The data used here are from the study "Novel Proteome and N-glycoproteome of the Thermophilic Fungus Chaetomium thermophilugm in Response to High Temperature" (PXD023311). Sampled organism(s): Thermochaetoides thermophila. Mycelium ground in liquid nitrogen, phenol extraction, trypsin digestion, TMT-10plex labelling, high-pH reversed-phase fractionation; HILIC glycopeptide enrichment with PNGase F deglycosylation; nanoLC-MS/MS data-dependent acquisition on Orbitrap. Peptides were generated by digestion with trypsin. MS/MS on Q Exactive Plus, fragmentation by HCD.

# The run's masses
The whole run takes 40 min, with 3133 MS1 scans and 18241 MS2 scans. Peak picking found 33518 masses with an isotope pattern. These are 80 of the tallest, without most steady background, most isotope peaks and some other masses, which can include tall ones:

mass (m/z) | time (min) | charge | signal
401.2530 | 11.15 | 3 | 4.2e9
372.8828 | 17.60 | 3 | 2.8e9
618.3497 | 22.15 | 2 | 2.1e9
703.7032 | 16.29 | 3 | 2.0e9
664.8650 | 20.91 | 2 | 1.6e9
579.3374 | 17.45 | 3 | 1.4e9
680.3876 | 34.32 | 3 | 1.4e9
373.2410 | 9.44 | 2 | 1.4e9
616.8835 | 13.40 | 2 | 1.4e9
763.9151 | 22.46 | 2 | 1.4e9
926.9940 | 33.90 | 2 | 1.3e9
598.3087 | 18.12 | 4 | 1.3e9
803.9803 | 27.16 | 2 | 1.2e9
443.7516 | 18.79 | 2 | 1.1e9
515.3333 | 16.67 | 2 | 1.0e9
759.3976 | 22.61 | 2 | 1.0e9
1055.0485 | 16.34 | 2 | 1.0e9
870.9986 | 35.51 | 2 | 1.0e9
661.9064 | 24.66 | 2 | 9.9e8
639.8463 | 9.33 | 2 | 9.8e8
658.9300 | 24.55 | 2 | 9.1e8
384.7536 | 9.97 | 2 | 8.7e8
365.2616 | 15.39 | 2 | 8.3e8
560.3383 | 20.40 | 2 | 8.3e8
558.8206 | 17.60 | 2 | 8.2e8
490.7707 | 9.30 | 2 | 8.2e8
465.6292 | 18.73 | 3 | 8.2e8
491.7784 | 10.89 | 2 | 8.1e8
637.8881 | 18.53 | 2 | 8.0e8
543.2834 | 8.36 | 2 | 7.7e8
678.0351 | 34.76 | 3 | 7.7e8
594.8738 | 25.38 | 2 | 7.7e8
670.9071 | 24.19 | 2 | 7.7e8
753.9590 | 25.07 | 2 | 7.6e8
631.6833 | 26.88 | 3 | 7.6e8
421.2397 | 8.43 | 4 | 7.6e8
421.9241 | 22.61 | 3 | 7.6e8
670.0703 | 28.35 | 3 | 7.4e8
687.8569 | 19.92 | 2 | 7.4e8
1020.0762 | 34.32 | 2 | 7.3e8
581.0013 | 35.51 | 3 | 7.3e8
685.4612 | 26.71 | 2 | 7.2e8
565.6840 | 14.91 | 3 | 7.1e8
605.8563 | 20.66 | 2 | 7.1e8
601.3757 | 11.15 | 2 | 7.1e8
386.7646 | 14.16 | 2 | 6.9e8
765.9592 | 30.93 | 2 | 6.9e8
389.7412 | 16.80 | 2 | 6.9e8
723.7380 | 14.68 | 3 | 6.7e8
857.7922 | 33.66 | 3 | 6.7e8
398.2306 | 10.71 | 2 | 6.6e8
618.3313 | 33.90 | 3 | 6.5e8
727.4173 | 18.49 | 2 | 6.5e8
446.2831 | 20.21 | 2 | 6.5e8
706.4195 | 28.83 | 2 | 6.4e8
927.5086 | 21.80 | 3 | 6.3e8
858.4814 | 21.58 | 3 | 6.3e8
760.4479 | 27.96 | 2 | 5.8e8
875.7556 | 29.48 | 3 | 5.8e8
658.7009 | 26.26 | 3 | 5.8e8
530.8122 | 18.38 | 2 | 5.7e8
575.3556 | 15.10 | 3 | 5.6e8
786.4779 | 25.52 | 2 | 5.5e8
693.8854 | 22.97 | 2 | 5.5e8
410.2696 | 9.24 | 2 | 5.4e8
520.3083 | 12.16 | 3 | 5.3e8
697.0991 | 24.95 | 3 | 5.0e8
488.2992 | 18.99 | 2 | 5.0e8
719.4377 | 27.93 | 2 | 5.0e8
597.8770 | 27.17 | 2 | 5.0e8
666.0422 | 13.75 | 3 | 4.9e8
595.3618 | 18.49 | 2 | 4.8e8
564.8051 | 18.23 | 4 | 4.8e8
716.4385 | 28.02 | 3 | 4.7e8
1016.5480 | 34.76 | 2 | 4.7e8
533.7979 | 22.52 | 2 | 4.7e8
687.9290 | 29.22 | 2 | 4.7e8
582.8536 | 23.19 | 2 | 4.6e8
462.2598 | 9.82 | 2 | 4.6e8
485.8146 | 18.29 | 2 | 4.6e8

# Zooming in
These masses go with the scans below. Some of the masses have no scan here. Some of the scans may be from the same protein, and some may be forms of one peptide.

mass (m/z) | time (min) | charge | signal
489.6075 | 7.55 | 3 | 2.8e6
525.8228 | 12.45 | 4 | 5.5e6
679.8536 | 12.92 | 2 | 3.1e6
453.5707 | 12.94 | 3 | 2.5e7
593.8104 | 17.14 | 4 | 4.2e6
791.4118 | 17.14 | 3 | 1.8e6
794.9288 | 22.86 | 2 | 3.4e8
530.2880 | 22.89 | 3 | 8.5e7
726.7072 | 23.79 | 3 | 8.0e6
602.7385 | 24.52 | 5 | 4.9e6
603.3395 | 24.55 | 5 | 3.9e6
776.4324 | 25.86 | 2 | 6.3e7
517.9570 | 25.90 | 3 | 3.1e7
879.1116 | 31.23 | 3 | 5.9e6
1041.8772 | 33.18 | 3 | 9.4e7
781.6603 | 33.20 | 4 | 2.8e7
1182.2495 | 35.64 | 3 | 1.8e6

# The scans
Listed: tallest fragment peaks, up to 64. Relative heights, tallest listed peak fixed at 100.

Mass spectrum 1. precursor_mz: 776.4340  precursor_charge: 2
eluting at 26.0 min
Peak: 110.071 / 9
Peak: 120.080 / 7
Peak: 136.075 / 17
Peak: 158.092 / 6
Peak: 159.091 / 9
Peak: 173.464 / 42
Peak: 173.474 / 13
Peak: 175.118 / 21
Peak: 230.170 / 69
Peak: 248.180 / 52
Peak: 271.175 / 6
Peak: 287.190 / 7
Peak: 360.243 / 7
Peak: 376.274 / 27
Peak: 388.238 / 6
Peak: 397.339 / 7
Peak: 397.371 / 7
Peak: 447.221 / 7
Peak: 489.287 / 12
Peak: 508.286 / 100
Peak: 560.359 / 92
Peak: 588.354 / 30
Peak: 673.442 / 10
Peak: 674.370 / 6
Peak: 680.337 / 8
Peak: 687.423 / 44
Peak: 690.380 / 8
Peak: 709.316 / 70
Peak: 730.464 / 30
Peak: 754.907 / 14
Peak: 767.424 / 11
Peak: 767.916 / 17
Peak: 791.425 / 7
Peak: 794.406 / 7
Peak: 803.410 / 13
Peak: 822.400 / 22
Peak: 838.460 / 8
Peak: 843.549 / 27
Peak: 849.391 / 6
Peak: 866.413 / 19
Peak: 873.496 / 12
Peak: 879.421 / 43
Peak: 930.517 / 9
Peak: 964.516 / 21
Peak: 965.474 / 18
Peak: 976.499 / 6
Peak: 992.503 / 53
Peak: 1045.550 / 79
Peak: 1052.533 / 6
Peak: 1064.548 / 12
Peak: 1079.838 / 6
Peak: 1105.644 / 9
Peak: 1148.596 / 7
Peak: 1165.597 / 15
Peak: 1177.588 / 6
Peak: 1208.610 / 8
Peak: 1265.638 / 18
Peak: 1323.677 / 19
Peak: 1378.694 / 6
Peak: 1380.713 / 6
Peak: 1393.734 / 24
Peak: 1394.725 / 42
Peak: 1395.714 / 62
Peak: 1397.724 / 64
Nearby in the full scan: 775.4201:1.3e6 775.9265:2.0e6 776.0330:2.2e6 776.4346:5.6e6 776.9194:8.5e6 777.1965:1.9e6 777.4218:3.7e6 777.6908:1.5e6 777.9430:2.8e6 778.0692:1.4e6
Annotated peaks:
  376.274 y1 +K(+229.16)
  560.359 y3 +PS
  673.442 y4 +L
  730.464 y5 +G
  843.549 y6 +I
  1105.644 y8 +FD
  287.190 b1 +(+229.16)-G
  447.221 b2 +C(+57.02)
  709.316 b4 +FD
  822.400 b5 +I
  879.421 b6 +G
  992.503 b7 +L
  794.406 a5
  964.516 a7
  767.424 parent-18(2+)
  767.916 parent-17(2+)
  120.080 imm(F)
  230.170 whole tag
Putative IDs:
  (+229.16)-GC(+57.02)FDIGLPSK(+229.16) (99%)
Source protein: UDP-N-acetylglucosamine diphosphorylase (CTHT_0058610, G0SCW5, Chaetomium thermophilum)

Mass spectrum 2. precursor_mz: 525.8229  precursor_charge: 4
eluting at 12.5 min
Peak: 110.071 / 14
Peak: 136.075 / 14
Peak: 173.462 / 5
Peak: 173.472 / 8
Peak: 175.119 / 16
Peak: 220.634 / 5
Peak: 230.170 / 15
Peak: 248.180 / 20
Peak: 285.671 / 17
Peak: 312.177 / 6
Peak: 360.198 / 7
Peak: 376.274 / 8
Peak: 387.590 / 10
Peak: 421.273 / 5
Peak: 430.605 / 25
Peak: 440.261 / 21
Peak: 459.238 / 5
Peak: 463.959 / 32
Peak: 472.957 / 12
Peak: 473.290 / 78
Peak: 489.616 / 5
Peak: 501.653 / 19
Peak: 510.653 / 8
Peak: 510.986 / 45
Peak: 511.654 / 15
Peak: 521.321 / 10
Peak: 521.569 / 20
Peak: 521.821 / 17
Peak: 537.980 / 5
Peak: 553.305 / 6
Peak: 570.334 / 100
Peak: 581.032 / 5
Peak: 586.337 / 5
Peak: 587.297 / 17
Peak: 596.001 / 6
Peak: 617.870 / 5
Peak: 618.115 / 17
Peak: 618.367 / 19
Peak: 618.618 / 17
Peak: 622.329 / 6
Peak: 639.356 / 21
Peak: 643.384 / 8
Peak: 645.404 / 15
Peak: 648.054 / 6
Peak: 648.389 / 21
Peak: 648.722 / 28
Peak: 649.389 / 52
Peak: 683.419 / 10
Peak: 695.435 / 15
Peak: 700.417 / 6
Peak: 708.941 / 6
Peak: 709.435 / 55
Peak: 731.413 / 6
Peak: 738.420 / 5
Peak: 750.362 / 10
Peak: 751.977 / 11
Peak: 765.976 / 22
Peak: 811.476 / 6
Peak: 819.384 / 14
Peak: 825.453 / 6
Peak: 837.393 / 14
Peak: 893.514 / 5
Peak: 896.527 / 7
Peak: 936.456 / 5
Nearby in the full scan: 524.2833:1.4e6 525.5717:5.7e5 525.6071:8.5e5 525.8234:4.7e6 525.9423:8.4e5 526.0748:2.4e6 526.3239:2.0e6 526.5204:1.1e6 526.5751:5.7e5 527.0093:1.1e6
Annotated peaks:
  175.119 y1 +R
  360.198 y3 +NA
  570.334 y5 +PL
  285.671 y5(2+)
  683.419 y6 +L
  811.476 y7 +Q
  387.590 b4(3+)
  645.404 b5(2+) +E
  430.605 b5(3+)
  709.435 b6(2+) +Q
  765.976 b7(2+) +L
  510.986 b7(3+)
  581.032 b9(3+) +PL
  553.305 y5-17
  521.321 parent-18(4+)
  521.569 parent-17(4+)
  230.170 whole tag
  521.821 parent-17(4+) isotope
Putative IDs:
  (+229.16)-K(+229.16)K(+229.16)SEEQLPLNAR (99%)
Source protein: Oxidoreductase-like protein (CTHT_0032850, G0S5G2, Chaetomium thermophilum)

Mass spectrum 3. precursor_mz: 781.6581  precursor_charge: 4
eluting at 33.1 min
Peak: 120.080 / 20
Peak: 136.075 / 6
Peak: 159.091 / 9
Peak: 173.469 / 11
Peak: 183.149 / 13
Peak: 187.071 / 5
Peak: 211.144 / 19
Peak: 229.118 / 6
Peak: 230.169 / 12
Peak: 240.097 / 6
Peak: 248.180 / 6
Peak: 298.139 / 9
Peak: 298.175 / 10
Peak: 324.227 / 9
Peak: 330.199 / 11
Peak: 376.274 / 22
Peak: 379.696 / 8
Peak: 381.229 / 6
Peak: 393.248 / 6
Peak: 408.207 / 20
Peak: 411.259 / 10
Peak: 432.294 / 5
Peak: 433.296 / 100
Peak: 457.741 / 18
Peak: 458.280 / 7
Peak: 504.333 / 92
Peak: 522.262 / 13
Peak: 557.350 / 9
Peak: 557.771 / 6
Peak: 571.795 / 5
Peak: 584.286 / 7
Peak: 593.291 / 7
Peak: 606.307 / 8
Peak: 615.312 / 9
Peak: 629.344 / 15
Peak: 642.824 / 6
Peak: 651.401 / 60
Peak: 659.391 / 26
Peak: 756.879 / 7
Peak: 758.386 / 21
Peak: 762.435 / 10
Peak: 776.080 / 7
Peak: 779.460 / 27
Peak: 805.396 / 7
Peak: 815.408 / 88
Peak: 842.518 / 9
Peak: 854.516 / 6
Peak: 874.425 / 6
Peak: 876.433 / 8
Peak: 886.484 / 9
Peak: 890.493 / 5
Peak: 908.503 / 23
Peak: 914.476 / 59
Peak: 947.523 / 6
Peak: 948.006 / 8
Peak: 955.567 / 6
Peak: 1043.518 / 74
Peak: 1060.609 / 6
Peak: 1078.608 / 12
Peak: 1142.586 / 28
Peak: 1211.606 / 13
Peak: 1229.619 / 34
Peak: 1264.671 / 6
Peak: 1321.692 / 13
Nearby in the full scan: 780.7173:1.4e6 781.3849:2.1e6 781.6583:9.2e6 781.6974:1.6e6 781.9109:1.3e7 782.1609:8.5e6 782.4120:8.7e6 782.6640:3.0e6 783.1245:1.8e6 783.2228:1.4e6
Annotated peaks:
  376.274 y1 +K(+229.16)
  433.296 y2 +G
  504.333 y3 +A
  651.401 y4 +F
  779.460 y5 +Q
  908.503 y6 +E
  1078.608 y8 +GL
  1264.671 y10 +GE
  1321.692 y11 +G
  948.006 y16(2+)
  458.280 b2 +(+229.16)-VE
  629.344 b4 +GN
  758.386 b5 +E
  815.408 b6 +G
  914.476 b7 +V
  1043.518 b8 +E
  1142.586 b9 +V
  1229.619 b10 +S
  762.435 y5-17
  890.493 y6-18
  1211.606 b10-18
  886.484 a7
  183.149 internal-PL-28
  187.071 internal-EG
  211.144 internal-PL
  229.118 internal-VE
  298.175 internal-SPL
  324.227 internal-PLL
  411.259 internal-SPLL
  120.080 imm(F)
  136.075 imm(Y)
  230.169 whole tag
Putative IDs:
  (+229.16)-VEGNEGVEVSPLLSYGGEGLEQFAGK(+229.16) (99%)
Source protein: UDP-N-acetylglucosamine diphosphorylase (CTHT_0058610, G0SCW5, Chaetomium thermophilum)

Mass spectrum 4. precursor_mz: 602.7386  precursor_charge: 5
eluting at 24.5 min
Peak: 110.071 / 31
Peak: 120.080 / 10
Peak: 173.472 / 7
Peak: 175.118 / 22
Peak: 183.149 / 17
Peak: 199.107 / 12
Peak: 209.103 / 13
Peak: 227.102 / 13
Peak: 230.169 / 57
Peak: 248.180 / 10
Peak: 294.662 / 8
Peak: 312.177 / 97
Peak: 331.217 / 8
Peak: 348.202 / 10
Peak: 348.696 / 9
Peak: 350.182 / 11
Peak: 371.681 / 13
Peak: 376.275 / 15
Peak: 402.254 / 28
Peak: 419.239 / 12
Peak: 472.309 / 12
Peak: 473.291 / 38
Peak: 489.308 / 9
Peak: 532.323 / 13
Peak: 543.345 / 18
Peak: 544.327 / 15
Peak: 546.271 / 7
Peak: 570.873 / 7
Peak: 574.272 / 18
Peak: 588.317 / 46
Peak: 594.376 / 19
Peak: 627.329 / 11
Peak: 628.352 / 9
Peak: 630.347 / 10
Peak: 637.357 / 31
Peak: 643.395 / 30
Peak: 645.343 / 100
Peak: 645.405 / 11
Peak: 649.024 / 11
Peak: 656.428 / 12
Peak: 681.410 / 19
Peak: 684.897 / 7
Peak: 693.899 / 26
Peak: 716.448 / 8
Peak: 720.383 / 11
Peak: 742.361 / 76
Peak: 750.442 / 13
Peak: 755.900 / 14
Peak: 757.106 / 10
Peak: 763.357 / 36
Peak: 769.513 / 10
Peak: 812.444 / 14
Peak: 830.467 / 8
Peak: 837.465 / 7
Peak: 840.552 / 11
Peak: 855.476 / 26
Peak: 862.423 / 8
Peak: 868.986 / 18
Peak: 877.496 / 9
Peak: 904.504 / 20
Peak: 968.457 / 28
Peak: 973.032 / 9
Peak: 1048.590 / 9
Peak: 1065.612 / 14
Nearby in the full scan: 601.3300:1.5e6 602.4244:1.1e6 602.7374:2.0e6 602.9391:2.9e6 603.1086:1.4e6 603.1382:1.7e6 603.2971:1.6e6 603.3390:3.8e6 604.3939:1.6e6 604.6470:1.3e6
Annotated peaks:
  175.118 y1 +R
  312.177 y2 +H
  574.272 y4 +FD
  742.361 y6 +PA
  371.681 y6(2+)
  968.457 y8 +PE
  720.383 y10(2+) +NK(+229.16)
  755.900 y11(2+) +A
  812.444 y12(2+) +L
  868.986 y13(2+) +L
  904.504 y14(2+) +A
  973.032 y15(2+) +H
  649.024 y15(3+)
  331.217 b1 +(+229.16)-T
  402.254 b2 +A
  473.291 b3 +A
  588.317 b4 +D
  645.343 b5 +G
  855.476 b7 +PL
  1065.612 b9 +PI
  637.357 b11(2+) +HA
  693.899 b12(2+) +L
  750.442 b13(2+) +L
  681.410 b16(3+) +ANK(+229.16)
  627.329 b5-18
  837.465 b7-18
  628.352 b11-18(2+)
  684.897 b12-18(2+)
  199.107 internal-PE-28
  209.103 internal-HA
  227.102 internal-PE
  348.202 internal-PIH
  419.239 internal-PIHA
  472.309 internal-NK(+229.16)
  532.323 internal-PIHAL
  543.345 internal-ANK(+229.16)
  645.405 internal-PIHALL
  656.428 internal-LANK(+229.16)
  110.071 imm(H)
  120.080 imm(F)
  230.169 whole tag
Putative IDs:
  (+229.16)-TAADGPLPIHALLANK(+229.16)PEPAFDHR (99%)
Source protein: HMG box domain-containing protein (CTHT_0053790, G0SBJ4, Chaetomium thermophilum)

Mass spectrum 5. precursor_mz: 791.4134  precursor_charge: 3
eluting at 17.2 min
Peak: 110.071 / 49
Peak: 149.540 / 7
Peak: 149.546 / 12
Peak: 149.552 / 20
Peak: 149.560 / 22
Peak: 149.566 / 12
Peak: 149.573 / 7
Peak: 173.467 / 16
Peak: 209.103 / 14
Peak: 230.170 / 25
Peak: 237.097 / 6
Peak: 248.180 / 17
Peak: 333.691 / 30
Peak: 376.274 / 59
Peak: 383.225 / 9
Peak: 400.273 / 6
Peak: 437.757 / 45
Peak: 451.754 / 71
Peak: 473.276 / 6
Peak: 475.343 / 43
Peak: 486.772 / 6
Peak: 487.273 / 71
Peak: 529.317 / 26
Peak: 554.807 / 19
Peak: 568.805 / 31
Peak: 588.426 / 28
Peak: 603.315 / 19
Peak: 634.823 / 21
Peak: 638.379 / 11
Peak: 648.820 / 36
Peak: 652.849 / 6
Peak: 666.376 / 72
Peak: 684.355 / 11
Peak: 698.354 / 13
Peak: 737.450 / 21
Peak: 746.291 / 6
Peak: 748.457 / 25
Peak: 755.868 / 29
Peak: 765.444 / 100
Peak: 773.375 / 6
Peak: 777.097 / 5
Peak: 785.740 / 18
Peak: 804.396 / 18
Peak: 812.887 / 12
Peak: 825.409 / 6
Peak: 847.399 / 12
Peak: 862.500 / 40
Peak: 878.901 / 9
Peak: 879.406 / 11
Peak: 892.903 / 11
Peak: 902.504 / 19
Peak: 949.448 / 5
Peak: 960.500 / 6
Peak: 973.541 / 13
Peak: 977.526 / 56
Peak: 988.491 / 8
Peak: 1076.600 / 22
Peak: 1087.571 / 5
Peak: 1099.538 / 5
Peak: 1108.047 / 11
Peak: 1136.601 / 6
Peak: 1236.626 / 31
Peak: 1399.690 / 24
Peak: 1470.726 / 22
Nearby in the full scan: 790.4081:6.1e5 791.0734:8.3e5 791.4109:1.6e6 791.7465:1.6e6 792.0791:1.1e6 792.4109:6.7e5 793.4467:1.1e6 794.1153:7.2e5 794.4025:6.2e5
Annotated peaks:
  376.274 y1 +K(+229.16)
  475.343 y2 +V
  588.426 y3 +L
  748.457 y4 +C(+57.02)
  862.500 y5 +N
  977.526 y6 +D
  1076.600 y7 +V
  1236.626 y8 +C(+57.02)
  1399.690 y9 +Y
  1470.726 y10 +A
  804.396 y11(2+) +H
  400.273 b2 +(+229.16)-GI
  529.317 b3 +E
  666.376 b4 +H
  333.691 b4(2+)
  765.444 b5 +V
  383.225 b5(2+)
  902.504 b6 +H
  451.754 b6(2+)
  973.541 b7 +A
  487.273 b7(2+)
  1136.601 b8 +Y
  568.805 b8(2+)
  648.820 b9(2+) +C(+57.02)
  698.354 b10(2+) +V
  755.868 b11(2+) +D
  812.887 b12(2+) +N
  892.903 b13(2+) +C(+57.02)
  949.448 b14(2+) +L
  960.500 y6-17
  638.379 a4
  737.450 a5
  785.740 parent-17(3+)
  209.103 internal-HA
  110.071 imm(H)
  230.170 whole tag
Putative IDs:
  (+229.16)-GIEHVHAYC(+57.02)VDNC(+57.02)LVK(+229.16) (99%)
Source protein: UDP-N-acetylglucosamine diphosphorylase (CTHT_0058610, G0SCW5, Chaetomium thermophilum)

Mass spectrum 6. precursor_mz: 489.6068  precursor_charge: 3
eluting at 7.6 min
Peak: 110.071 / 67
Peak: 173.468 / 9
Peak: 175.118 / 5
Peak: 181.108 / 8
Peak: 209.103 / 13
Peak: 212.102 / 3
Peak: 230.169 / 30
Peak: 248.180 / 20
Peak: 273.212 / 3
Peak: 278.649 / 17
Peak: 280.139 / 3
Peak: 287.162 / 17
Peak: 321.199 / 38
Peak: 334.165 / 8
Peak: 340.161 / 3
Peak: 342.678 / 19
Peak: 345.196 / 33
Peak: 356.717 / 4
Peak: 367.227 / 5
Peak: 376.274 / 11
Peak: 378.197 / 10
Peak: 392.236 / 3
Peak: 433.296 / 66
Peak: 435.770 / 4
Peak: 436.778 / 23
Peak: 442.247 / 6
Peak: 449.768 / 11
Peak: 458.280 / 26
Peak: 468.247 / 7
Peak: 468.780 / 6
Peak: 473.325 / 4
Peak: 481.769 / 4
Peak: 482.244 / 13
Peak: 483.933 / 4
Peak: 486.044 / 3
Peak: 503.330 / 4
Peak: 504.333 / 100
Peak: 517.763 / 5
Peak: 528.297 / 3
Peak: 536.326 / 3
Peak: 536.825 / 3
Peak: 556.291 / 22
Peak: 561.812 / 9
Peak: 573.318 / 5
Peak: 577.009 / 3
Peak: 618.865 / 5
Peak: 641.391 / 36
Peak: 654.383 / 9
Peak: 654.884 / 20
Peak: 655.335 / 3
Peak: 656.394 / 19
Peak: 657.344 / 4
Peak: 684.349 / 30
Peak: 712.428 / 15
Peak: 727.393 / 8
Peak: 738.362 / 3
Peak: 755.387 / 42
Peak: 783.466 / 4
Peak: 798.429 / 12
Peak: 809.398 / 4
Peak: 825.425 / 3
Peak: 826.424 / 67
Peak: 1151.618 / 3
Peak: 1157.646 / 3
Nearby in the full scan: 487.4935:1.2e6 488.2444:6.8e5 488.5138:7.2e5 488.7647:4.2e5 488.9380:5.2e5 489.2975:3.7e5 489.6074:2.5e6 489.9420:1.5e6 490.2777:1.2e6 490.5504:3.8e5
Annotated peaks:
  376.274 y1 +K(+229.16)
  433.296 y2 +G
  504.333 y3 +A
  641.391 y4 +H
  321.199 y4(2+)
  712.428 y5 +A
  356.717 y5(2+)
  783.466 y6 +A
  392.236 y6(2+)
  561.812 y9(2+) +PNQ
  345.196 b1 +(+229.16)-D
  442.247 b2 +P
  556.291 b3 +N
  684.349 b4 +Q
  755.387 b5 +A
  826.424 b6 +A
  482.244 b7(2+) +H
  517.763 b8(2+) +A
  738.362 b5-17
  809.398 b6-17
  528.297 a3
  727.393 a5
  798.429 a6
  483.933 parent-17(3+)
  181.108 internal-AH-28
  209.103 internal-AH
  212.102 internal-PN
  280.139 internal-AAH
  340.161 internal-PNQ
  110.071 imm(H)
  230.169 whole tag
Putative IDs:
  (+229.16)-DPNQAAHAGK(+229.16) (99%)
Source protein: ADP-ribosylation factor GTPase-activating protein (CTHT_0054320, G0SBP6, Chaetomium thermophilum)

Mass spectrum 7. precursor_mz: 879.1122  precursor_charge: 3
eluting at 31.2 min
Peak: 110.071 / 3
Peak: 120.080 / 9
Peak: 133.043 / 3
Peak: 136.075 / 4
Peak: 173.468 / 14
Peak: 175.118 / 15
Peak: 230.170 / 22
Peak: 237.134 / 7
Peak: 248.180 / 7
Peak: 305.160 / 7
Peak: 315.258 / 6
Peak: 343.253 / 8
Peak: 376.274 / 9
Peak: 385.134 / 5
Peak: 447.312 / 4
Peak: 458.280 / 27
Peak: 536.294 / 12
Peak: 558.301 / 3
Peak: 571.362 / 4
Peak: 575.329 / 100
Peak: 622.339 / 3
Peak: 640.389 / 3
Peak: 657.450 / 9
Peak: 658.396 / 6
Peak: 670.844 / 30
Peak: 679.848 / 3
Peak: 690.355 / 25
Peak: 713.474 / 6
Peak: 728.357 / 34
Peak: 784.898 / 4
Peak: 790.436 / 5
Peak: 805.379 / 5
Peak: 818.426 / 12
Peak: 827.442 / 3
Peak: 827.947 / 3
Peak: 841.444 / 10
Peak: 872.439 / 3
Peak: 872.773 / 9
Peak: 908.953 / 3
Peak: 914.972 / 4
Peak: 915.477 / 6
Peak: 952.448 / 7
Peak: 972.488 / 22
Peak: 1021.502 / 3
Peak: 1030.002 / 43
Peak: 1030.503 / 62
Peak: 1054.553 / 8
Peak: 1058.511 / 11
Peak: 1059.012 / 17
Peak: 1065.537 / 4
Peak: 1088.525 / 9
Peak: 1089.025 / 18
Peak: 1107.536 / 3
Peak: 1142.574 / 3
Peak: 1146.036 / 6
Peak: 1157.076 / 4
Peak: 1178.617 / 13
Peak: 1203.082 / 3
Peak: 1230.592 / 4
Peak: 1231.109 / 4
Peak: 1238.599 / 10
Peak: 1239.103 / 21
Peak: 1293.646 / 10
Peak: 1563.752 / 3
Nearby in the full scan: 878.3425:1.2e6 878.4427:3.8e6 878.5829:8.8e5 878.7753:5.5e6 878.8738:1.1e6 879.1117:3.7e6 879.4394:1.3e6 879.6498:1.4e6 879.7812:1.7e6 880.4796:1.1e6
Annotated peaks:
  175.118 y1 +R
  575.329 y5
  690.355 y6 +D
  805.379 y7 +D
  952.448 y8 +F
  1065.537 y9 +L
  1178.617 y10 +L
  1293.646 y11 +D
  1088.525 y19(2+)
  1146.036 y20(2+) +D
  343.253 b1 +(+229.16)-I
  458.280 b2 +D
  571.362 b3 +I
  658.396 b4 +S
  818.426 b5 +C(+57.02)
  915.477 b6 +P
  536.294 b7(2+) +R
  670.844 b10(2+) +PGD
  728.357 b11(2+) +D
  784.898 b12(2+) +L
  841.444 b13(2+) +L
  914.972 b14(2+) +F
  972.488 b15(2+) +D
  1030.002 b16(2+) +D
  1058.511 b17(2+) +G
  305.160 y2-17
  558.301 y5-17
  640.389 b4-18
  1054.553 b7-17
  315.258 a1
  790.436 a5
  872.439 parent-18(3+)
  872.773 parent-17(3+)
  385.134 internal-PGDD
  120.080 imm(F)
  133.043 imm(C(cam))
  230.170 whole tag
  1030.503 b16(2+) isotope
  1059.012 b17(2+) isotope
  1089.025 y19(2+) isotope
Putative IDs:
  (+229.16)-IDISC(+57.02)PRPGDDLLFDDGPVFR via the M+2 peak (99%)
Source protein: ADP-ribosylation factor GTPase-activating protein (CTHT_0054320, G0SBP6, Chaetomium thermophilum)

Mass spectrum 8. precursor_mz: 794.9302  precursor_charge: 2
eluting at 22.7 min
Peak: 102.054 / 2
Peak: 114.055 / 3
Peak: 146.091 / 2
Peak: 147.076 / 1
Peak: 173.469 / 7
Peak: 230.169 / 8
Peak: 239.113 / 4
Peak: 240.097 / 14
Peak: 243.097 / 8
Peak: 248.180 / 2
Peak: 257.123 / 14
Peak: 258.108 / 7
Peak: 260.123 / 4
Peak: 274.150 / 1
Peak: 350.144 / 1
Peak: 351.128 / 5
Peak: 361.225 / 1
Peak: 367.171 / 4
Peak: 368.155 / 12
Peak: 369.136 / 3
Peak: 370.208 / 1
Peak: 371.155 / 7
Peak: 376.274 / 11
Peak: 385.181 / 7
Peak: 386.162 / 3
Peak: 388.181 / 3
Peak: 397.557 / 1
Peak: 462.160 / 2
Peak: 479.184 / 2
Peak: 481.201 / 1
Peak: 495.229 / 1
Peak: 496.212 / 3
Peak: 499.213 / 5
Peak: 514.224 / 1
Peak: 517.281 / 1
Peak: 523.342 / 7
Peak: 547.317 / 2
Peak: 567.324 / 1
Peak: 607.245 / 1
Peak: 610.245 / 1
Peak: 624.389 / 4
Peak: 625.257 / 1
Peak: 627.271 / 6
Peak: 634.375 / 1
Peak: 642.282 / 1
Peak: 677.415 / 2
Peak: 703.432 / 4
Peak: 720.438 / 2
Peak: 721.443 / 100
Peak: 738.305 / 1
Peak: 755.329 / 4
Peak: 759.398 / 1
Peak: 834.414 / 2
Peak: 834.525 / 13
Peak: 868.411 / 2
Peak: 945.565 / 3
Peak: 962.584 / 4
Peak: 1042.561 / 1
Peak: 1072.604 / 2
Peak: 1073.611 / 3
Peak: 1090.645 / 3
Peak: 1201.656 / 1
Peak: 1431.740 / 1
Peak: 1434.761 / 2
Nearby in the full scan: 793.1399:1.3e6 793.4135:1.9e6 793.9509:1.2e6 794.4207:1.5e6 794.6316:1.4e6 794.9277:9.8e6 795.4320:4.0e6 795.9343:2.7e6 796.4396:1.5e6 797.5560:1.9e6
Annotated peaks:
  376.274 y1 +K(+229.16)
  523.342 y2 +F
  624.389 y3 +T
  721.443 y4 +P
  834.525 y5 +I
  962.584 y6 +Q
  1090.645 y7 +Q
  114.055 b1 +(+42.01)-A
  243.097 b2 +E
  371.155 b3 +Q
  499.213 b4 +Q
  627.271 b5 +Q
  755.329 b6 +Q
  868.411 b7 +I
  703.432 y4-18
  945.565 y6-17
  1073.611 y7-17
  481.201 b4-18
  610.245 b5-17
  738.305 b6-17
  240.097 internal-EQ-18
  257.123 internal-QQ
  258.108 internal-EQ
  368.155 internal-EQQ-18
  370.208 internal-QQI
  385.181 internal-QQQ
  386.162 internal-EQQ
  514.224 internal-EQQQ
  102.054 imm(E)
  230.169 whole tag
Putative IDs:
  (+42.01)-AEQQQQIPTFK(+229.16) (99%)
Source protein: GTP-binding nuclear protein (CTHT_0053970, G0SBL1, Chaetomium thermophilum)

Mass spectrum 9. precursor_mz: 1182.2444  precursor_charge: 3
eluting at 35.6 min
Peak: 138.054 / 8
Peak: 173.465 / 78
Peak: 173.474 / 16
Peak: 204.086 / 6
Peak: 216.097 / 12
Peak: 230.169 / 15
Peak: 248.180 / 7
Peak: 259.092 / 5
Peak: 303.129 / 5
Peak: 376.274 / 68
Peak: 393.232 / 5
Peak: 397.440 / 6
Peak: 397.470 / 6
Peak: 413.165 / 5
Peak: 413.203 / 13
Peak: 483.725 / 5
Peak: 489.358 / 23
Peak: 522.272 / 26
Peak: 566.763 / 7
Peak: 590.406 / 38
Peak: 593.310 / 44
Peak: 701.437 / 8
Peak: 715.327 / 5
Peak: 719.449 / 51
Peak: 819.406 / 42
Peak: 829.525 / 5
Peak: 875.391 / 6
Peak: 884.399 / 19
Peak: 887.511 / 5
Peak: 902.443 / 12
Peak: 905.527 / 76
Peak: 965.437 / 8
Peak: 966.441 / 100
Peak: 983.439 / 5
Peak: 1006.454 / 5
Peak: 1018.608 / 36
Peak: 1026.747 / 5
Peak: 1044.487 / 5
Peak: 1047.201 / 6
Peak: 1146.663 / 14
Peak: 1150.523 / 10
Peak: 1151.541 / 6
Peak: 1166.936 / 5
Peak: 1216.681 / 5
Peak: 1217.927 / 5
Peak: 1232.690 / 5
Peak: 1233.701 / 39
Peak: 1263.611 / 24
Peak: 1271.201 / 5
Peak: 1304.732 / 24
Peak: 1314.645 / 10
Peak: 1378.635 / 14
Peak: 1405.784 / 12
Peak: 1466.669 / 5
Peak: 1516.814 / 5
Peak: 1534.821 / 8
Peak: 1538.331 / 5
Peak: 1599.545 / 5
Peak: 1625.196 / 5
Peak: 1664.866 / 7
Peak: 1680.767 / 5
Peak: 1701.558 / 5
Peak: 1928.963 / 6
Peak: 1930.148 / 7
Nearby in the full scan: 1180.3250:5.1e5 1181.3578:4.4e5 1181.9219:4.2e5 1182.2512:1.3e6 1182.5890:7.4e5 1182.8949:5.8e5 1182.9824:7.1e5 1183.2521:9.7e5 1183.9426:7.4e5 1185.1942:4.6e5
Annotated peaks:
  376.274 y1 +K(+229.16)
  489.358 y2 +L
  590.406 y3 +T
  719.449 y4 +E
  905.527 y5 +W
  1018.608 y6 +L
  1146.663 y7 +Q
  1233.701 y8 +S
  1304.732 y9 +A
  1405.784 y10 +T
  1534.821 y11 +E
  393.232 b1 +(+229.16)-Y
  522.272 b2 +E
  593.310 b3 +A
  819.406 b5 +PE
  966.441 b6 +M(+15.99)
  1150.523 b8 +PS
  1263.611 b9 +I
  1378.635 b10 +D
  1680.767 b13 +SSQ
  701.437 y4-18
  887.511 y5-18
  1216.681 y8-17
  1516.814 y11-18
  902.443 b6-64
  1314.645 b10-64
  216.097 internal-SQ
  259.092 internal-EE
  303.129 internal-SSQ
  413.203 internal-PSID
  230.169 whole tag
Putative IDs:
  (+229.16)-YEAPEM(+15.99)PSIDSSQSLEETASQLWETLK(+229.16) via the M+1 peak (85%)
  (+229.16)-YEAPEM(+15.99)PSIDSSQ(+0.98)SLEETASQLWETLK(+229.16) (5%)
The extra dalton could be deamidation or an isotope peak.
Source protein: Pre-mRNA-splicing factor SPF27 (CTHT_0052340, G0SDM8, Chaetomium thermophilum)

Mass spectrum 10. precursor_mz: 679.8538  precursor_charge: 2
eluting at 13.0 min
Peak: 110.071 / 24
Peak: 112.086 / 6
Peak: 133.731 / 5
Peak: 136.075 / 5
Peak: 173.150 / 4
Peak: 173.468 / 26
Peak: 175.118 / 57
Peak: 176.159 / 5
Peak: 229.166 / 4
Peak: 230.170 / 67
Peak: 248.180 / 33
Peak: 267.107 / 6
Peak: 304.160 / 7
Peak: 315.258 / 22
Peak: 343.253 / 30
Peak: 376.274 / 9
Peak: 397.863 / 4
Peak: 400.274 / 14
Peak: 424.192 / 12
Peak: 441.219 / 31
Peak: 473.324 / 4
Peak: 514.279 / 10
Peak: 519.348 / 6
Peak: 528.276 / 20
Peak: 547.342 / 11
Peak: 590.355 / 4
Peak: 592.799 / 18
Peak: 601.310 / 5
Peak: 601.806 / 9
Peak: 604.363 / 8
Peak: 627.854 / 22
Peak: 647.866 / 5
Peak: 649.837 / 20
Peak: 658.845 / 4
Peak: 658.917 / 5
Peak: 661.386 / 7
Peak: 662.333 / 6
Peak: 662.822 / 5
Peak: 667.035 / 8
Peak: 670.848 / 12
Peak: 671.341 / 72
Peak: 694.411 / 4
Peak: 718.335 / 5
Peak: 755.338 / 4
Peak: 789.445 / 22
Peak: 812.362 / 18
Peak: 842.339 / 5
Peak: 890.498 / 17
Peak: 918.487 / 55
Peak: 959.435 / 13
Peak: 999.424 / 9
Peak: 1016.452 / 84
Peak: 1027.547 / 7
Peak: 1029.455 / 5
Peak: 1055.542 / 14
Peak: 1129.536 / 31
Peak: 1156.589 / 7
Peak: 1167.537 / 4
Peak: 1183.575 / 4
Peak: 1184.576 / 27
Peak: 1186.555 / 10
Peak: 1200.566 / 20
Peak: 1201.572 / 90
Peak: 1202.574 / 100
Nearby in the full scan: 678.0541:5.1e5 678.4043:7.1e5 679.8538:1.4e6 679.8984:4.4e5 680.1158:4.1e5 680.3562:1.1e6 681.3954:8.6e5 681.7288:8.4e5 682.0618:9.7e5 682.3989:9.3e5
Annotated peaks:
  175.118 y1 +R
  304.160 y2 +E
  441.219 y3 +H
  755.338 y6 +GQE
  812.362 y7 +G
  959.435 y8 +F
  1016.452 y9 +G
  343.253 b1 +(+229.16)-L
  400.274 b2 +G
  547.342 b3 +F
  604.363 b4 +G
  661.386 b5 +G
  789.445 b6 +Q
  918.487 b7 +E
  1055.542 b8 +H
  528.276 b8(2+)
  1184.576 b9 +E
  592.799 b9(2+)
  424.192 y3-17
  999.424 y9-17
  315.258 a1
  519.348 a3
  1027.547 a8
  1156.589 a9
  670.848 parent-18(2+)
  671.341 parent-17(2+)
  267.107 internal-EH
  110.071 imm(H)
  112.086 imm(R-17)
  230.170 whole tag
Putative IDs:
  (+229.16)-LGFGGQEHER (99%)
Source protein: adenosine deaminase (CTHT_0041000, G0SA49, Chaetomium thermophilum)

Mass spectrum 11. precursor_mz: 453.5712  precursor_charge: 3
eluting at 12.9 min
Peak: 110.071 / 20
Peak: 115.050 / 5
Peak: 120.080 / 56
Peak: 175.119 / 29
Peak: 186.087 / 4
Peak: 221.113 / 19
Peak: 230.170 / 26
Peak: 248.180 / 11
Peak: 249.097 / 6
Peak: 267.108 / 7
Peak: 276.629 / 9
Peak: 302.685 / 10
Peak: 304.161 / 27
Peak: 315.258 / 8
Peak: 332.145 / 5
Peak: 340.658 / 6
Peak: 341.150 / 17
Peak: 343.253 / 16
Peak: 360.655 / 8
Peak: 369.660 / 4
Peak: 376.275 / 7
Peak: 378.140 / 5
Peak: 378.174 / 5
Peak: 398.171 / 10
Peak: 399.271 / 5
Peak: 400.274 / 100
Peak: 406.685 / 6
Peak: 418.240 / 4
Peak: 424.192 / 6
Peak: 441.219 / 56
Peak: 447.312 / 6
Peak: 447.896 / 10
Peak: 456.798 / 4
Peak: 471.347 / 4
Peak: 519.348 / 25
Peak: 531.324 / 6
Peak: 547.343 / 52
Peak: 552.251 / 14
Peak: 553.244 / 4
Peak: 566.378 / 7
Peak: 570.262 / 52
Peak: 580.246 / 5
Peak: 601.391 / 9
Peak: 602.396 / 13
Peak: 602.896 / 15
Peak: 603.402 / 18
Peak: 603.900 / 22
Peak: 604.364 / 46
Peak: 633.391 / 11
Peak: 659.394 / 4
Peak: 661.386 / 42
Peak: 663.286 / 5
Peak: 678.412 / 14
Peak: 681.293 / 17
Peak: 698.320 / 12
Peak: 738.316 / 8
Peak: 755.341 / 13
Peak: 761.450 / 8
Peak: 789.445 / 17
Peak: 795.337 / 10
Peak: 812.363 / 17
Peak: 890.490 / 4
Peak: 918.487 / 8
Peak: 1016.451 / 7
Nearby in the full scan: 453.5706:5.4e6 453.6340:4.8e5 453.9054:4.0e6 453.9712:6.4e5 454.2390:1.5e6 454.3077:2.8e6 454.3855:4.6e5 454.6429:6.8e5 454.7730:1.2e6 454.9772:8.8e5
The same neutral mass as scan 10, in a different charge state and at about the same time. The peaks in common include scan 10's b6, b7, y1, y2, y3, y6, y7 and y9.
Annotated peaks:
  175.119 y1 +R
  304.161 y2 +E
  441.219 y3 +H
  221.113 y3(2+)
  570.262 y4 +E
  698.320 y5 +Q
  755.341 y6 +G
  378.174 y6(2+)
  812.363 y7 +G
  406.685 y7(2+)
  1016.451 y9 +GF
  343.253 b1 +(+229.16)-L
  400.274 b2 +G
  547.343 b3 +F
  604.364 b4 +G
  661.386 b5 +G
  789.445 b6 +Q
  918.487 b7 +E
  424.192 y3-17
  552.251 y4-18
  276.629 y4-18(2+)
  681.293 y5-17
  340.658 y5-18(2+)
  341.150 y5-17(2+)
  738.316 y6-17
  369.660 y6-17(2+)
  795.337 y7-17
  398.171 y7-17(2+)
  315.258 a1
  519.348 a3
  633.391 a5
  761.450 a6
  890.490 a7
  447.896 parent-17(3+)
  115.050 internal-GG
  186.087 internal-GQ
  249.097 internal-EH-18
  267.108 internal-EH
  110.071 imm(H)
  120.080 imm(F)
  230.170 whole tag
Putative IDs:
  (+229.16)-LGFGGQEHER (99%)
Source protein: adenosine deaminase (CTHT_0041000, G0SA49, Chaetomium thermophilum)

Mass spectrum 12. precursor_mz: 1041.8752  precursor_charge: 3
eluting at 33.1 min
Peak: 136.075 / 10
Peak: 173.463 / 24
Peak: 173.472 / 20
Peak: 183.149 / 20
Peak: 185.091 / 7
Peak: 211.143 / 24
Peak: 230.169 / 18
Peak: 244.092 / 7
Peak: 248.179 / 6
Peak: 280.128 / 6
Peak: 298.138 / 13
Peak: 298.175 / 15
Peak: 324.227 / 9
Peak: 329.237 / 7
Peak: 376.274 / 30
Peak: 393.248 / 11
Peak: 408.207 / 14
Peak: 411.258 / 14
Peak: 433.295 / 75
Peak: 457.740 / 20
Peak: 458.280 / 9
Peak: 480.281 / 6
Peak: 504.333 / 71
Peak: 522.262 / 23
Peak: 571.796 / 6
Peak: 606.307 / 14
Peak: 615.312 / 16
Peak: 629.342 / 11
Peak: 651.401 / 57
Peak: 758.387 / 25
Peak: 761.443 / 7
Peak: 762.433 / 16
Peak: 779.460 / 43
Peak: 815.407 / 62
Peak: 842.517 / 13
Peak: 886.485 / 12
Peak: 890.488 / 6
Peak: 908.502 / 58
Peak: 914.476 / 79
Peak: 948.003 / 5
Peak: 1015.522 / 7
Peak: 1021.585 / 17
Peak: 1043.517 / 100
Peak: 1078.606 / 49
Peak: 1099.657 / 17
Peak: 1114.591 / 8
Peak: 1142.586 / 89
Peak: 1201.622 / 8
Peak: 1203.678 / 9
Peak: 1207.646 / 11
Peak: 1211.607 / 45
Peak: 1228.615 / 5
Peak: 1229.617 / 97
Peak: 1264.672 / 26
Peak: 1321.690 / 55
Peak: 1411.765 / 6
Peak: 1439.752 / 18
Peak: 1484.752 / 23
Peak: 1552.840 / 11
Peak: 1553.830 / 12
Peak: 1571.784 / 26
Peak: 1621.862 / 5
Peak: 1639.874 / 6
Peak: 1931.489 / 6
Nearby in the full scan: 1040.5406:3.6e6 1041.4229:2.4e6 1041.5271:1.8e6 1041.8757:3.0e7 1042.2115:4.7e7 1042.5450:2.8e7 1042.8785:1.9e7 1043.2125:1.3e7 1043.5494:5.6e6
The same neutral mass as scan 3, in a different charge state and at about the same time. Shared peaks include that scan's y3, y4, y5, y6, y8, y10, y11 and y16(2+).
Annotated peaks:
  376.274 y1 +K(+229.16)
  433.295 y2 +G
  504.333 y3 +A
  651.401 y4 +F
  779.460 y5 +Q
  908.502 y6 +E
  1021.585 y7 +L
  1078.606 y8 +G
  1207.646 y9 +E
  1264.672 y10 +G
  1321.690 y11 +G
  1484.752 y12 +Y
  1571.784 y13 +S
  948.003 y16(2+) +PLL
  329.237 b1 +(+229.16)-V
  458.280 b2 +E
  629.342 b4 +GN
  758.387 b5 +E
  815.407 b6 +G
  914.476 b7 +V
  1043.517 b8 +E
  1142.586 b9 +V
  1229.617 b10 +S
  1439.752 b12 +PL
  1552.840 b13 +L
  1639.874 b14 +S
  762.433 y5-17
  890.488 y6-18
  1211.607 b10-18
  1621.862 b14-18
  886.485 a7
  1015.522 a8
  1114.591 a9
  1201.622 a10
  1411.765 a12
  183.149 internal-PL-28
  185.091 internal-SP
  211.143 internal-PL
  244.092 internal-NE
  298.175 internal-SPL
  324.227 internal-PLL
  411.258 internal-SPLL
  136.075 imm(Y)
  230.169 whole tag
Putative IDs:
  (+229.16)-VEGNEGVEVSPLLSYGGEGLEQFAGK(+229.16) (99%)
Source protein: UDP-N-acetylglucosamine diphosphorylase (CTHT_0058610, G0SCW5, Chaetomium thermophilum)

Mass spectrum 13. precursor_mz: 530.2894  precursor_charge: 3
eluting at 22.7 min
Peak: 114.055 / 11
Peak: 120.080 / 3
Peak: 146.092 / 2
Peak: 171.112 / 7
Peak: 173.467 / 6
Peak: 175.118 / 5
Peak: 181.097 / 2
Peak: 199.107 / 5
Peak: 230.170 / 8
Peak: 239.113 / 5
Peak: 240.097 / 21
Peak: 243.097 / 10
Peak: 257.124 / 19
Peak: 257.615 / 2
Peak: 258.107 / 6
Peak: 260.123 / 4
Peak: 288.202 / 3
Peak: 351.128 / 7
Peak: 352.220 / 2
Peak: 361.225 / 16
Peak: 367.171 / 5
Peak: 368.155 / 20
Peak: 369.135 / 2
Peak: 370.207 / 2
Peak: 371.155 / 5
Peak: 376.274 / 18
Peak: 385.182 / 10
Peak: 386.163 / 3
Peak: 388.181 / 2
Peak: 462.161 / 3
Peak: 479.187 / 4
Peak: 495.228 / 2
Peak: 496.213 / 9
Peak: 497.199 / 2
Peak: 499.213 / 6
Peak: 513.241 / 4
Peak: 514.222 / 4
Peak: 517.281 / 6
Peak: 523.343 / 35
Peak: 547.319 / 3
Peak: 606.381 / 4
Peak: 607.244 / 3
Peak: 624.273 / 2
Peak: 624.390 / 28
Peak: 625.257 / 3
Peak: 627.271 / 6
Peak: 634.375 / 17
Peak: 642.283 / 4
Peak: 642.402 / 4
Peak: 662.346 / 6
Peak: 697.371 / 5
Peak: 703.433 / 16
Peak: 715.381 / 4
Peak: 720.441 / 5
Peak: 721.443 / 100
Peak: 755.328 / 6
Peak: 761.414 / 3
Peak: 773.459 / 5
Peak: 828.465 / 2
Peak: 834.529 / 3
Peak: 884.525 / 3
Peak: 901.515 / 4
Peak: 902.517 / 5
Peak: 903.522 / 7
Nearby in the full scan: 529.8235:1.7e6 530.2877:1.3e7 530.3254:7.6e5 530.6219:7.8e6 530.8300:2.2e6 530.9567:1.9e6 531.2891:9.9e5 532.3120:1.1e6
Same neutral mass as scan 8, in a different charge state and at about the same time. The peaks in common include scan 8's b4, b5, b6, y1, y2, y3, y4 and y5.
Annotated peaks:
  376.274 y1 +K(+229.16)
  523.343 y2 +F
  624.390 y3 +T
  721.443 y4 +P
  361.225 y4(2+)
  834.529 y5 +I
  114.055 b1 +(+42.01)-A
  243.097 b2 +E
  371.155 b3 +Q
  499.213 b4 +Q
  627.271 b5 +Q
  755.328 b6 +Q
  606.381 y3-18
  703.433 y4-18
  352.220 y4-18(2+)
  171.112 internal-PT-28
  181.097 internal-PT-18
  199.107 internal-PT
  240.097 internal-EQ-18
  257.124 internal-QQ
  258.107 internal-EQ
  368.155 internal-EQQ-18
  370.207 internal-QQI
  385.182 internal-QQQ
  386.163 internal-EQQ
  513.241 internal-QQQQ
  514.222 internal-EQQQ
  120.080 imm(F)
  230.170 whole tag
Putative IDs:
  (+42.01)-AEQQQQIPTFK(+229.16) (99%)
Source protein: GTP-binding nuclear protein (CTHT_0053970, G0SBL1, Chaetomium thermophilum)

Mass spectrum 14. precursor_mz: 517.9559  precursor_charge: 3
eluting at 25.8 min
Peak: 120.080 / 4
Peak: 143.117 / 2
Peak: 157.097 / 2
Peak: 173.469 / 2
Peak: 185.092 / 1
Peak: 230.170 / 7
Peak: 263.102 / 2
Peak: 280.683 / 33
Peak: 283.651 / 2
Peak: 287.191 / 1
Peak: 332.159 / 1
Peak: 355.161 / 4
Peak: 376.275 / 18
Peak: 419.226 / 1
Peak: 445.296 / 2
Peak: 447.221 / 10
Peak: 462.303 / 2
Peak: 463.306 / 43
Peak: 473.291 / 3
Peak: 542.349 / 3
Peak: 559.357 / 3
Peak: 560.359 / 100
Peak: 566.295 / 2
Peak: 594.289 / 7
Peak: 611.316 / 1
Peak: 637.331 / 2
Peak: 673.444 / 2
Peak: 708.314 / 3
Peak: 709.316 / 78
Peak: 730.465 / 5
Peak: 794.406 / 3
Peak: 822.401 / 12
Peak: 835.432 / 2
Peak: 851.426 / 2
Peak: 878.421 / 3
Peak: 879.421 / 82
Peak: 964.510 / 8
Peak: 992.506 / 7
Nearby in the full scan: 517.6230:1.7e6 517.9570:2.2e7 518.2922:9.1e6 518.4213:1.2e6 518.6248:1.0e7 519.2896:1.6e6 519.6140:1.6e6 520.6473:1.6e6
The same neutral mass as scan 1, at another charge and at about the same time. Recurring here: that scan's b4, b5, b6, b7, y1, y3, y4 and y5.
Annotated peaks:
  376.275 y1 +K(+229.16)
  463.306 y2 +S
  560.359 y3 +P
  280.683 y3(2+)
  673.444 y4 +L
  730.465 y5 +G
  287.191 b1 +(+229.16)-G
  447.221 b2 +C(+57.02)
  594.289 b3 +F
  709.316 b4 +D
  822.401 b5 +I
  879.421 b6 +G
  992.506 b7 +L
  445.296 y2-18
  542.349 y3-18
  419.226 a2
  566.295 a3
  794.406 a5
  851.426 a6
  964.510 a7
  157.097 internal-PS-28
  185.092 internal-PS
  263.102 internal-FD
  120.080 imm(F)
  230.170 whole tag
Putative IDs:
  (+229.16)-GC(+57.02)FDIGLPSK(+229.16) (99%)
Source protein: UDP-N-acetylglucosamine diphosphorylase (CTHT_0058610, G0SCW5, Chaetomium thermophilum)

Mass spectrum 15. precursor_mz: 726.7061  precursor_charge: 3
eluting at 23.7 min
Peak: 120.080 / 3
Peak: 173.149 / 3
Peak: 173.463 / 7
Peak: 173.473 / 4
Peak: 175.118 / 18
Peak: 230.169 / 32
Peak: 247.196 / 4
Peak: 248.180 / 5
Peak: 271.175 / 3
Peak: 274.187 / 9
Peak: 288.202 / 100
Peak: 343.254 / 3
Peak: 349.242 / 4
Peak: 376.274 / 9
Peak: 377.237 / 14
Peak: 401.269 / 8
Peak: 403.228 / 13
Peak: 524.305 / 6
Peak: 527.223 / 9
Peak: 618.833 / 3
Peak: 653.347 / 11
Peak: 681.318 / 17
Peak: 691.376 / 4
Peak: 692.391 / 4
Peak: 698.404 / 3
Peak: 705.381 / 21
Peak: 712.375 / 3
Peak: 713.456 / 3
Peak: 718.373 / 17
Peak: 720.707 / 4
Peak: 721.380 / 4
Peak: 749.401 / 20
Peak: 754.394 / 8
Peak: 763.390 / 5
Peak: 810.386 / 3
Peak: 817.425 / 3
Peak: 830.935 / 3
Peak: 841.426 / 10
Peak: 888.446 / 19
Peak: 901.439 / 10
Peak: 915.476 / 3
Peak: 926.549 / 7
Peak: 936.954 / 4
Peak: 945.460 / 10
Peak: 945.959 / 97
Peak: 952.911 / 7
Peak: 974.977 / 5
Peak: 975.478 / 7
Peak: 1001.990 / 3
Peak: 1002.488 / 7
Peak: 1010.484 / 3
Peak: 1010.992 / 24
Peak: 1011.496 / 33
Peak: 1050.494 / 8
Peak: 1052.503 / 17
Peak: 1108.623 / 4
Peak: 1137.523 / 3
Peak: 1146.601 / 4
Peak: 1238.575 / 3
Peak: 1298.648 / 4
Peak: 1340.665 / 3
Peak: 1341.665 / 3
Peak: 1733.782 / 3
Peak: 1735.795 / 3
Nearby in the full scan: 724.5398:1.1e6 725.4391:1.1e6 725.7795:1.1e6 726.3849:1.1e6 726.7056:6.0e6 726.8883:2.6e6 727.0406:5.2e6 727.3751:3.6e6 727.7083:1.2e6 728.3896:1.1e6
Annotated peaks:
  175.118 y1 +R
  288.202 y2 +L
  403.228 y3 +D
  681.318 y5 +YD
  763.390 y11(2+)
  901.439 y13(2+) +FE
  377.237 b1 +(+229.16)-F
  524.305 b2 +F
  653.347 b3 +E
  754.394 b4 +T
  841.426 b5 +S
  749.401 b9(2+)
  830.935 b10(2+) +Y
  888.446 b11(2+) +D
  945.959 b12(2+) +D
  271.175 y2-17
  936.954 b12-18(2+)
  349.242 a1
  720.707 parent-18(3+)
  120.080 imm(F)
  230.169 whole tag
Putative IDs:
  (+229.16)-FFETSPSK(+229.16)DYDDLR (99%)
Source protein: adenosine deaminase (CTHT_0041000, G0SA49, Chaetomium thermophilum)

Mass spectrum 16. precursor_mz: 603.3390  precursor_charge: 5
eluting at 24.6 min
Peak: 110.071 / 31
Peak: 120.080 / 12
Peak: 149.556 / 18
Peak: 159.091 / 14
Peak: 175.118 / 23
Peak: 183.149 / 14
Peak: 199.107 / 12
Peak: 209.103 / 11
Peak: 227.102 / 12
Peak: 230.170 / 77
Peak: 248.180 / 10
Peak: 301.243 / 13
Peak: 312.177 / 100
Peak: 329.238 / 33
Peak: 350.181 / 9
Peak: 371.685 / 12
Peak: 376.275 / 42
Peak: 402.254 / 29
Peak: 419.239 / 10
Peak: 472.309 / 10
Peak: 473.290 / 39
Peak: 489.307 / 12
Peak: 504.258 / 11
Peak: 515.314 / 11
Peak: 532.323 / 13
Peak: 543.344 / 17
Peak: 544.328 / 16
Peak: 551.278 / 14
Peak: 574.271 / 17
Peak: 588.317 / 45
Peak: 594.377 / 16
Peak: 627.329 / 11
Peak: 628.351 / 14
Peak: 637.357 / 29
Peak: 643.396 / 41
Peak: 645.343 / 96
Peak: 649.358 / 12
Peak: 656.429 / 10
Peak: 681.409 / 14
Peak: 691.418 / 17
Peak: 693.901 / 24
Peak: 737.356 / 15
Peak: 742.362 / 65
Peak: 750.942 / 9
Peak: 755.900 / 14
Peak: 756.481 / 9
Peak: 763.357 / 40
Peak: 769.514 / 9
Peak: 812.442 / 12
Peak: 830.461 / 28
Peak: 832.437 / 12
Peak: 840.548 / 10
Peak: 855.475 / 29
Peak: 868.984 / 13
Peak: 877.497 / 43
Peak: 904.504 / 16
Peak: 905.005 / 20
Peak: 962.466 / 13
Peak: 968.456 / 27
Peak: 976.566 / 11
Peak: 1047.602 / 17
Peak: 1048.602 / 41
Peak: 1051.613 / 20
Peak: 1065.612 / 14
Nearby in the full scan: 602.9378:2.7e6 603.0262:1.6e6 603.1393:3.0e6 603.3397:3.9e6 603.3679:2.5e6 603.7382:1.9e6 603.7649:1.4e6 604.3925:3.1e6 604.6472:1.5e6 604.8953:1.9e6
Annotated peaks:
  175.118 y1 +R
  312.177 y2 +H
  574.271 y4 +FD
  742.362 y6 +PA
  371.685 y6(2+)
  968.456 y8 +PE
  755.900 y11(2+) +ANK(+229.16)
  812.442 y12(2+) +L
  868.984 y13(2+) +L
  904.504 y14(2+) +A
  402.254 b2 +(+229.16)-TA
  473.290 b3 +A
  588.317 b4 +D
  645.343 b5 +G
  855.475 b7 +PL
  1065.612 b9 +PI
  637.357 b11(2+) +HA
  693.901 b12(2+) +L
  681.409 b16(3+)
  627.329 b5-18
  1047.602 b9-18
  628.351 b11-18(2+)
  199.107 internal-PE-28
  209.103 internal-HA
  227.102 internal-PE
  419.239 internal-PIHA
  472.309 internal-NK(+229.16)
  532.323 internal-PIHAL
  543.344 internal-ANK(+229.16)
  656.429 internal-LANK(+229.16)
  110.071 imm(H)
  120.080 imm(F)
  230.170 whole tag
  905.005 y14(2+) isotope
  1048.602 b9-18 isotope
Putative IDs:
  (+229.16)-TAADGPLPIHALLANK(+229.16)PEPAFDHR via the M+3 peak (99%)
Source protein: HMG box domain-containing protein (CTHT_0053790, G0SBJ4, Chaetomium thermophilum)

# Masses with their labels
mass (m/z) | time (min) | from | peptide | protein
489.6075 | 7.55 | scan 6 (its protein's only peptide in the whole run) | (+229.16)-DPNQAAHAGK(+229.16) | ADP-ribosylation factor GTPase-activating protein (G0SBP6) (rests on one peptide)
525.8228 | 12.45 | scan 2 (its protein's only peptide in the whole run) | (+229.16)-K(+229.16)K(+229.16)SEEQLPLNAR | Oxidoreductase-like protein (G0S5G2) (rests on one peptide)
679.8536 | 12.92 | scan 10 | (+229.16)-LGFGGQEHER | adenosine deaminase (G0SA49)
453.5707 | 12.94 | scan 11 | (+229.16)-LGFGGQEHER | adenosine deaminase (G0SA49)
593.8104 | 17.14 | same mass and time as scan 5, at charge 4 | (+229.16)-GIEHVHAYC(+57.02)VDNC(+57.02)LVK(+229.16) | UDP-N-acetylglucosamine diphosphorylase (G0SCW5)
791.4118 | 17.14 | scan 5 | (+229.16)-GIEHVHAYC(+57.02)VDNC(+57.02)LVK(+229.16) | UDP-N-acetylglucosamine diphosphorylase (G0SCW5)
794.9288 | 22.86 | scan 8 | (+42.01)-AEQQQQIPTFK(+229.16) | GTP-binding nuclear protein (G0SBL1)
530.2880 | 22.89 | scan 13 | (+42.01)-AEQQQQIPTFK(+229.16) | GTP-binding nuclear protein (G0SBL1)
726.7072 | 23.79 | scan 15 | (+229.16)-FFETSPSK(+229.16)DYDDLR | adenosine deaminase (G0SA49)
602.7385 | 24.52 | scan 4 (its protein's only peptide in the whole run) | (+229.16)-TAADGPLPIHALLANK(+229.16)PEPAFDHR | HMG box domain-containing protein (G0SBJ4) (rests on one peptide)
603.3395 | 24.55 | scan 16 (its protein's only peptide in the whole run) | (+229.16)-TAADGPLPIHALLANK(+229.16)PEPAFDHR via the M+3 peak | HMG box domain-containing protein (G0SBJ4) (rests on one peptide)
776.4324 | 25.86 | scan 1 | (+229.16)-GC(+57.02)FDIGLPSK(+229.16) | UDP-N-acetylglucosamine diphosphorylase (G0SCW5)
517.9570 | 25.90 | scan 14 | (+229.16)-GC(+57.02)FDIGLPSK(+229.16) | UDP-N-acetylglucosamine diphosphorylase (G0SCW5)
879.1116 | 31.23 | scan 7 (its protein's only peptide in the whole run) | (+229.16)-IDISC(+57.02)PRPGDDLLFDDGPVFR via the M+2 peak | ADP-ribosylation factor GTPase-activating protein (G0SBP6) (rests on one peptide)
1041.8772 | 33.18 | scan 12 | (+229.16)-VEGNEGVEVSPLLSYGGEGLEQFAGK(+229.16) | UDP-N-acetylglucosamine diphosphorylase (G0SCW5)
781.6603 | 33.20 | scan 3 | (+229.16)-VEGNEGVEVSPLLSYGGEGLEQFAGK(+229.16) | UDP-N-acetylglucosamine diphosphorylase (G0SCW5)
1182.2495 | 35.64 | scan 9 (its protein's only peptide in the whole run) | (+229.16)-YEAPEM(+15.99)PSIDSSQSLEETASQLWETLK(+229.16) via the M+1 peak | Pre-mRNA-splicing factor SPF27 (G0SDM8) (rests on one peptide)

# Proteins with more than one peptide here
- Scans 1, 3, 5, 12 and 14: 3 peptides of UDP-N-acetylglucosamine diphosphorylase (CTHT_0058610, G0SCW5, Chaetomium thermophilum). These scans cover residues 131-140, 251-266 and 451-476 of its 486 residues.
- Scans 6 and 7: 2 peptides of ADP-ribosylation factor GTPase-activating protein (CTHT_0054320, G0SBP6, Chaetomium thermophilum). These scans cover residues 229-249 and 555-564 of its 1058 residues.
- Scans 10, 11 and 15: 2 peptides of adenosine deaminase (CTHT_0041000, G0SA49, Chaetomium thermophilum). These scans cover residues 62-75 and 125-134 of its 619 residues.